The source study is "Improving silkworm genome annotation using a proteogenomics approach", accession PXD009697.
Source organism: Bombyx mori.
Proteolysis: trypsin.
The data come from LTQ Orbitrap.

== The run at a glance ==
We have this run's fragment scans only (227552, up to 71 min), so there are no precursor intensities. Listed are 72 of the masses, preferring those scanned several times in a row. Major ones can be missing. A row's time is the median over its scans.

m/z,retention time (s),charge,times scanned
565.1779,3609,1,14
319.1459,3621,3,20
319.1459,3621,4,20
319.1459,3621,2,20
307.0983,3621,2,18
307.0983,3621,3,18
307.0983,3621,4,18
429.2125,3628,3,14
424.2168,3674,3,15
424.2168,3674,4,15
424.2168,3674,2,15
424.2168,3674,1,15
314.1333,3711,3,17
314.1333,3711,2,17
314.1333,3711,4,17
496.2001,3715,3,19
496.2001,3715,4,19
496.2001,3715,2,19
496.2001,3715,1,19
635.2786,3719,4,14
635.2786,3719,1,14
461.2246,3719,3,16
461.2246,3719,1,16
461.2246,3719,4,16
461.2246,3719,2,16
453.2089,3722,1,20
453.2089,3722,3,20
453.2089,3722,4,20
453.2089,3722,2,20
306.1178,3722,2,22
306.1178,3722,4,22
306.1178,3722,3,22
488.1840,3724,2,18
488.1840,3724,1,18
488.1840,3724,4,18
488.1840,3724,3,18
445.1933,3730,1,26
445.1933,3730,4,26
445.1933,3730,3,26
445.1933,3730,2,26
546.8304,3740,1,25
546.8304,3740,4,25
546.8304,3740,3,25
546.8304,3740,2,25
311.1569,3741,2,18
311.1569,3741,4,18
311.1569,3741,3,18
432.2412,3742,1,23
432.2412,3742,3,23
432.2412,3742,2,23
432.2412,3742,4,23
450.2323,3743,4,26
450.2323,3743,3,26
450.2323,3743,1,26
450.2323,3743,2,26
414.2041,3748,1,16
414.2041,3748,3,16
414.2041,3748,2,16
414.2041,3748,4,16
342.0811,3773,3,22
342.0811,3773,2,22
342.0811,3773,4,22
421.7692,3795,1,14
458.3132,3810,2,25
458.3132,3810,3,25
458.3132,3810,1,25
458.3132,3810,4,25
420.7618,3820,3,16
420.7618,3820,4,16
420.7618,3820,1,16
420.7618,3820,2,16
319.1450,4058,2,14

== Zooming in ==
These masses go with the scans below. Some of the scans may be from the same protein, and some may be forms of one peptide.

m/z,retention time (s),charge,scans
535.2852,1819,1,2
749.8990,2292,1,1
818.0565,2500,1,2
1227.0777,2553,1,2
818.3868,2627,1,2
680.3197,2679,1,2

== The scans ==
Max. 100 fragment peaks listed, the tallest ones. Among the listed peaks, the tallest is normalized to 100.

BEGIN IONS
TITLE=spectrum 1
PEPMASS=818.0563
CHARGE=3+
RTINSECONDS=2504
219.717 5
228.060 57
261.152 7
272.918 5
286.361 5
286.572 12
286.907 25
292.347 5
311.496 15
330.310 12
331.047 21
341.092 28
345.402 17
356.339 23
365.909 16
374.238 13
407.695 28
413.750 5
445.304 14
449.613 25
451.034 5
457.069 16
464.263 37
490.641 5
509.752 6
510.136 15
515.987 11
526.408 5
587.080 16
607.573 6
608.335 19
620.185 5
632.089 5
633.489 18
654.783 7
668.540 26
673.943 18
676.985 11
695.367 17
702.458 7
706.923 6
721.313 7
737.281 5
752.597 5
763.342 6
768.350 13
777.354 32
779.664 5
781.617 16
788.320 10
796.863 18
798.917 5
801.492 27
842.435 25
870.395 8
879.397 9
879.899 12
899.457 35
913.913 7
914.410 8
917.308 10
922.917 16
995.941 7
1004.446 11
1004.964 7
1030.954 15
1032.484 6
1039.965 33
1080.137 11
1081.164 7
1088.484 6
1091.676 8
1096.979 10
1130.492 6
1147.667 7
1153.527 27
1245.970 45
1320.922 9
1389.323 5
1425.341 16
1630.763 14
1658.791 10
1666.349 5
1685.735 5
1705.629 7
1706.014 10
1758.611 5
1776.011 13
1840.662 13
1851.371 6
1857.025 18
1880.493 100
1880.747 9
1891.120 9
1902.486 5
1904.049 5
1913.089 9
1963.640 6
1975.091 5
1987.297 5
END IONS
Candidate peptides:
- DLDHSDAEASITAGGIGFSYANIK (0.75)
Labelled peaks: y3 at 374.238 | y5 at 608.335 | b13-H2O²⁺ at 654.783 | y6 at 695.367 | b16-H2O²⁺ at 768.350 | b16²⁺ at 777.354 | b17-H2O²⁺ at 796.863 | y7 at 842.435 | b18-H2O²⁺ at 870.395 | b18²⁺ at 879.397 | b18²⁺ isotope at 879.899 | y8 at 899.457 | b19-H2O²⁺ at 913.913 | b19-H2O²⁺ isotope at 914.410 | b19²⁺ at 922.917 | b20²⁺ at 1004.446 | b21-H2O²⁺ at 1030.954 | b21²⁺ at 1039.965 | b22²⁺ at 1096.979 | b23²⁺ at 1153.527

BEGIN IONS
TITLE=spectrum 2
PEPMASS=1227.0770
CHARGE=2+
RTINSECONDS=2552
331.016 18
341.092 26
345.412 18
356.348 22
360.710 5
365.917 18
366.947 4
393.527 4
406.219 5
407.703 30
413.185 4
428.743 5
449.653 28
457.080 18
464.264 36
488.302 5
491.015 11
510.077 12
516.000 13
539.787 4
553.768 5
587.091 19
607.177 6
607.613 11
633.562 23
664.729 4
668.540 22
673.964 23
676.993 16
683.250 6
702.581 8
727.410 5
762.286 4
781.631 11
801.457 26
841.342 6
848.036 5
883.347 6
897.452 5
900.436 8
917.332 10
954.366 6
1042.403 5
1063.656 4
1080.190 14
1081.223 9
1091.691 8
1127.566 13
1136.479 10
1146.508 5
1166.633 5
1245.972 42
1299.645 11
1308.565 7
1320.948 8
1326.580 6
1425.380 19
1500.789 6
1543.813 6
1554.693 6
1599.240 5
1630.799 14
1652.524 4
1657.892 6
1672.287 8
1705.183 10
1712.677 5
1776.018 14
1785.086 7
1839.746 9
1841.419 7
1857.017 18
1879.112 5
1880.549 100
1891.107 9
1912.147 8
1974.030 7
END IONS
Candidate peptides:
- DLDHSDAEASITAGGIGFSYAN[Deamidated]IK (0.30)
Labelled peaks: b6 at 683.250 | b8 at 883.347 | y8 at 900.436 | b9 at 954.366 | y11 at 1127.566 | b11-H2O at 1136.479 | y13 at 1299.645 | b13-H2O at 1308.565 | b13 at 1326.580

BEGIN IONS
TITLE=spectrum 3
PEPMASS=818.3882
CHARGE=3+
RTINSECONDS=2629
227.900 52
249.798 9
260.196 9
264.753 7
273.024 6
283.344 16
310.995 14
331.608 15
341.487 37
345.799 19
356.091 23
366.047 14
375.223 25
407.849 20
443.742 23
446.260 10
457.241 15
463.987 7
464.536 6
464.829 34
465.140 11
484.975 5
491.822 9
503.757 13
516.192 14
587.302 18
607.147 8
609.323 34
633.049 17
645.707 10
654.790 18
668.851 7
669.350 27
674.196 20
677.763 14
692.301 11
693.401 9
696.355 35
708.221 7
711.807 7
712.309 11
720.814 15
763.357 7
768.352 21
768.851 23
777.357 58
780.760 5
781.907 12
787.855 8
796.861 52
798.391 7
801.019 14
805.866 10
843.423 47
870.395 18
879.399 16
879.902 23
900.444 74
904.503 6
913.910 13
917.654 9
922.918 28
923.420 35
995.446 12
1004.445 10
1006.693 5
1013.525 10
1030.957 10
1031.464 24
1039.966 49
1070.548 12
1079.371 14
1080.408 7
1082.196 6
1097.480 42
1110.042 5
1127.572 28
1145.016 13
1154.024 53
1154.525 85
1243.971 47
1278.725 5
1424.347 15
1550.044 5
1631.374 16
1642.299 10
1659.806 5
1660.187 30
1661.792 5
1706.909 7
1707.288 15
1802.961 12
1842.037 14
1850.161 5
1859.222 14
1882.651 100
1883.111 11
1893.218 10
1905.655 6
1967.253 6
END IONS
Candidate peptides:
- DLDHSDAEASITAGGIGFSYAN[Deamidated]IK (0.55)
Labelled peaks: y2 at 260.196 | y3 at 375.223 | y4 at 446.260 | y5 at 609.323 | b13-H2O²⁺ at 654.790 | b14²⁺ at 692.301 | y6 at 696.355 | b15-H2O²⁺ at 711.807 | b15-H2O²⁺ isotope at 712.309 | b15²⁺ at 720.814 | b16-H2O²⁺ at 768.352 | b16-H2O²⁺ isotope at 768.851 | b16²⁺ at 777.357 | b17-H2O²⁺ at 796.861 | b17²⁺ at 805.866 | y7 at 843.423 | b18-H2O²⁺ at 870.395 | b18²⁺ at 879.399 | b18²⁺ isotope at 879.902 | y8 at 900.444 | b19-H2O²⁺ at 913.910 | b19²⁺ at 922.918 | b19²⁺ isotope at 923.420 | b20-H2O²⁺ at 995.446 | b20²⁺ at 1004.445 | y9 at 1013.525 | b21-H2O²⁺ at 1030.957 | b21-H2O²⁺ isotope at 1031.464 | b21²⁺ at 1039.966 | y10 at 1070.548 | b22²⁺ at 1097.480 | y11 at 1127.572 | b23-H2O²⁺ at 1145.016 | b23²⁺ at 1154.024 | b23²⁺ isotope at 1154.525

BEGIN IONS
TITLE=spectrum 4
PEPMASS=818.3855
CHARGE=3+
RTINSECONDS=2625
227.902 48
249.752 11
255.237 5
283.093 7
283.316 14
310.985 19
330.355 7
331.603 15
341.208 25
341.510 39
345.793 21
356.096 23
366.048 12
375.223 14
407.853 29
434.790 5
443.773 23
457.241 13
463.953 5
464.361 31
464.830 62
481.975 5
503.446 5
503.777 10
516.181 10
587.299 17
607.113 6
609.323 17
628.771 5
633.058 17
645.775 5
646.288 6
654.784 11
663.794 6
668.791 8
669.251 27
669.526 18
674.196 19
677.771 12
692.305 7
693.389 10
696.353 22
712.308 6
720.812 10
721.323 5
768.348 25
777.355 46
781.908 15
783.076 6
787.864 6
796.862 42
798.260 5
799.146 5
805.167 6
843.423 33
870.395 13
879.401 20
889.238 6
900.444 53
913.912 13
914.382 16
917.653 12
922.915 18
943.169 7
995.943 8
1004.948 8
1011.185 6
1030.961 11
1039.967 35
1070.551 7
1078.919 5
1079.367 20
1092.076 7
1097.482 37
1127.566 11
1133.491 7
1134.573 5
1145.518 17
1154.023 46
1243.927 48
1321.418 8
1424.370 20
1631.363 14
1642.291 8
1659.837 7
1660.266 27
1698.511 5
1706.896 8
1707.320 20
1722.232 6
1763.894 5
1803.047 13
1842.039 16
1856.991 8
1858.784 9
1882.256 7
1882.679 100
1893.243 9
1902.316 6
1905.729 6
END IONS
Candidate peptides: no confident match

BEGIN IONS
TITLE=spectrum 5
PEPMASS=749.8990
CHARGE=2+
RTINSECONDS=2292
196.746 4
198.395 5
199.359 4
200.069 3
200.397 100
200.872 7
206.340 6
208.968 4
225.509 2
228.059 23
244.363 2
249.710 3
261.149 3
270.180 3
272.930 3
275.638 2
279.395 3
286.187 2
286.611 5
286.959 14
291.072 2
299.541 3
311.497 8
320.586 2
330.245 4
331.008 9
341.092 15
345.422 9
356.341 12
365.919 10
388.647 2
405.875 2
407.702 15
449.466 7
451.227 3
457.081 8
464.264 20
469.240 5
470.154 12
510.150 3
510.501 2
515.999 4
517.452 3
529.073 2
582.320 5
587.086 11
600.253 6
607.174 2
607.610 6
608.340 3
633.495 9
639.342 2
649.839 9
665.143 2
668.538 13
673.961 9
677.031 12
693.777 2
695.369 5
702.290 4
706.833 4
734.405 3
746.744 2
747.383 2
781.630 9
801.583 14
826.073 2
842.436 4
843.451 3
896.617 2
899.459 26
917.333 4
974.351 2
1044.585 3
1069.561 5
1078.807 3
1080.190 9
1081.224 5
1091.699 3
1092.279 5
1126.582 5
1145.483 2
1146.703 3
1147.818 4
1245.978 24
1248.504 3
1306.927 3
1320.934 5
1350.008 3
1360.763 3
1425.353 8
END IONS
Candidate peptides:
- SITAGGIGFSYANIK (0.90)
Labelled peaks: b6-H2O at 469.240 | b7-H2O at 582.320 | y5 at 608.340 | b8-H2O at 639.342 | y13²⁺ at 649.839 | y6 at 695.369 | y7 at 842.436 | y8 at 899.459 | y10 at 1069.561 | y11 at 1126.582

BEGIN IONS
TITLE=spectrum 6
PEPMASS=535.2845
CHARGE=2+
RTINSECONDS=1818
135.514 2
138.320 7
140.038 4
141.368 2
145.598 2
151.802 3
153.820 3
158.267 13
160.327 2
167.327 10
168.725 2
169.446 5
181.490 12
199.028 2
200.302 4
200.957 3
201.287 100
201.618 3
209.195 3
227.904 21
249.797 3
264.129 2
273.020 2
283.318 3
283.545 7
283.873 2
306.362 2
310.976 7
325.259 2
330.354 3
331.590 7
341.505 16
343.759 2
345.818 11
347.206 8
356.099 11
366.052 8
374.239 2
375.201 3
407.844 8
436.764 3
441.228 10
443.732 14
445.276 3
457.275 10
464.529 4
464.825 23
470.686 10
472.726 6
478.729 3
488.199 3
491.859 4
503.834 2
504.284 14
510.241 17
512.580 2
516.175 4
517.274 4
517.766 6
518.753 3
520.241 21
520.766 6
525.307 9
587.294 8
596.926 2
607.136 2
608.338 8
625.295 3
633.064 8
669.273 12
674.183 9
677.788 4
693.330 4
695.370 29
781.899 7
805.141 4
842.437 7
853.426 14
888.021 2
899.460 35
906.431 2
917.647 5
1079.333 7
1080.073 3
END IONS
Compared with scan 5, the neutral mass is about 429.23 Da lighter. Recurring here: that scan's y5, y6, y7 and y8.
Candidate peptides:
- GIGFSYANIK (0.99)
Labelled peaks: a4 at 347.206 | y3 at 374.239 | b4 at 375.201 | y8-H2O²⁺ at 441.228 | y4 at 445.276 | y5 at 608.338 | b6 at 625.295 | y6 at 695.370 | y7 at 842.437 | y8 at 899.460 | b9-NH3 at 906.431

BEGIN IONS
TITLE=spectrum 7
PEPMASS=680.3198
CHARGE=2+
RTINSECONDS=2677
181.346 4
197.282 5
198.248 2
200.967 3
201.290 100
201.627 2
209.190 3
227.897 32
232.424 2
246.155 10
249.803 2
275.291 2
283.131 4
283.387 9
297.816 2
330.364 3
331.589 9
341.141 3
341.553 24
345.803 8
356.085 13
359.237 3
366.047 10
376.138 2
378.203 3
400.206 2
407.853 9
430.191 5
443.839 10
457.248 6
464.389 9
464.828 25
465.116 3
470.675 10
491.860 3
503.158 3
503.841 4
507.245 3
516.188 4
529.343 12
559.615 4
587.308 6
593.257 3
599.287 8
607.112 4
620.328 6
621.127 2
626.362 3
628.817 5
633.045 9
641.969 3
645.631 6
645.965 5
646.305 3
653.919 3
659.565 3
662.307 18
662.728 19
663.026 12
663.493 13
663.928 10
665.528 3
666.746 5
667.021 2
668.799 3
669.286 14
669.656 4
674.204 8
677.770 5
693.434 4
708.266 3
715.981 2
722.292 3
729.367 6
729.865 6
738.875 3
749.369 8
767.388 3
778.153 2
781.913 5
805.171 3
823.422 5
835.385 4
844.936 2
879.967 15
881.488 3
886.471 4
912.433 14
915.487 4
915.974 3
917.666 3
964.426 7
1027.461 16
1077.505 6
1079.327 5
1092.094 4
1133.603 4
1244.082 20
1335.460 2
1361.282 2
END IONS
Candidate peptides:
- GSGLN[Deamidated]YQ[Deamidated]LEIYT (0.60)
Labelled peaks: y2 at 283.131 | y3-H2O at 378.203 | b5 at 430.191 | y4-H2O at 507.245 | b6 at 593.257 | y5-H2O at 620.328 | b7 at 722.292 | y6-H2O at 749.369 | y6 at 767.388 | b8 at 835.385 | y7-H2O at 912.433 | b9 at 964.426 | y8-H2O at 1027.461 | b10 at 1077.505

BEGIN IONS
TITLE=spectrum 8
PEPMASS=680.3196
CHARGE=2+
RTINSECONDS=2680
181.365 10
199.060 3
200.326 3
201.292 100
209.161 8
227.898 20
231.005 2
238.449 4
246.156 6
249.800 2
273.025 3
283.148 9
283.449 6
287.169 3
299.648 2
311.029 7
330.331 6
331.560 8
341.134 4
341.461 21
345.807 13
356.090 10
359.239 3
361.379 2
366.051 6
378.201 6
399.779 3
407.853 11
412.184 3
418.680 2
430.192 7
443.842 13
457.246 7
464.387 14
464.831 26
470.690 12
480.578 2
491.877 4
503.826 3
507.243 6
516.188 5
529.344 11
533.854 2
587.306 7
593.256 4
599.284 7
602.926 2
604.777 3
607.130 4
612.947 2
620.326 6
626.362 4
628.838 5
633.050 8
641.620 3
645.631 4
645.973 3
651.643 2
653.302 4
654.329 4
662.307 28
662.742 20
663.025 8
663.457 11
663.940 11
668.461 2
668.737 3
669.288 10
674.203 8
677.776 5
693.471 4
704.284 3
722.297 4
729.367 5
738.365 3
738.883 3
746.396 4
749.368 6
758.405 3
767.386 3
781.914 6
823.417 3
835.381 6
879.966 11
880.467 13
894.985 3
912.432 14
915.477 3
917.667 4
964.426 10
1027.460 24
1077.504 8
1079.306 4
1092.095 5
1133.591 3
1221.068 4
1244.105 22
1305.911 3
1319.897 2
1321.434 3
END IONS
Candidate peptides:
- GSGLN[Deamidated]YQ[Deamidated]LEIYT (0.70)
Labelled peaks: y3-H2O at 378.201 | b5-H2O at 412.184 | b5 at 430.192 | y4-H2O at 507.243 | b6 at 593.256 | y5-H2O at 620.326 | b7-H2O at 704.284 | b7 at 722.297 | y6-H2O at 749.368 | y6 at 767.386 | b8 at 835.381 | y7-H2O at 912.432 | b9 at 964.426 | y8-H2O at 1027.460 | b10 at 1077.504

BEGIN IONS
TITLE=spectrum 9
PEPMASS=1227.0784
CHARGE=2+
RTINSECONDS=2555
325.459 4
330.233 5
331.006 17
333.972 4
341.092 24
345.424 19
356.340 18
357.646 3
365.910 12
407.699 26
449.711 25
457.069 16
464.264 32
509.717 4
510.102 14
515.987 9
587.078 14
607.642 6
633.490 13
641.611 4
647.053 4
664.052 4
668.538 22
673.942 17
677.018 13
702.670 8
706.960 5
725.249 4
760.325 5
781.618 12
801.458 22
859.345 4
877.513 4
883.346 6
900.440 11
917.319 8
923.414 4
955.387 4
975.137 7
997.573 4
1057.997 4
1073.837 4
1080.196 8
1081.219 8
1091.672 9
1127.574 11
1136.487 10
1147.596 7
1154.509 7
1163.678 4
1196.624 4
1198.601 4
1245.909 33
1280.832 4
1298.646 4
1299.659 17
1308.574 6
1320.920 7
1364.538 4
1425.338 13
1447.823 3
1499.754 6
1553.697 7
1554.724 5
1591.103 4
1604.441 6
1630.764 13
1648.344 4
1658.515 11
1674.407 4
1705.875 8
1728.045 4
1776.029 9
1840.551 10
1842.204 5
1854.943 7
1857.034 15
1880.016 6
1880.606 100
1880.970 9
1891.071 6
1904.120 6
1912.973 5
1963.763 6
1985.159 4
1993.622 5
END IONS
Candidate peptides: no reliable match

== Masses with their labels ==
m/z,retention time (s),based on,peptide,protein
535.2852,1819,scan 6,GIGFSYANIK,Salivary secreted peptide (C1PIJ1)
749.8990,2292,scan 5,SITAGGIGFSYANIK,Salivary secreted peptide (C1PIJ1)
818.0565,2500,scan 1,DLDHSDAEASITAGGIGFSYANIK (uncertain),"Salivary secreted peptide (C1PIJ1), if the peptide is right"
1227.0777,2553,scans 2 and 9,DLDHSDAEASITAGGIGFSYAN[Deamidated]IK (only a guess),"Salivary secreted peptide (C1PIJ1), if the peptide is right"
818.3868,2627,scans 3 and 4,DLDHSDAEASITAGGIGFSYAN[Deamidated]IK (uncertain),"Salivary secreted peptide (C1PIJ1), if the peptide is right"
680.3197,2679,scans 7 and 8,GSGLN[Deamidated]YQ[Deamidated]LEIYT (uncertain),"Salivary secreted peptide (C1PIJ1), if the peptide is right"

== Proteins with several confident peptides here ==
- Scans 5 and 6: 2 peptides of Salivary secreted peptide (100500745, C1PIJ1). These scans cover residues 79-93 of its 110 residues. Scans 1, 2, 3, 7 and 8 may belong here too.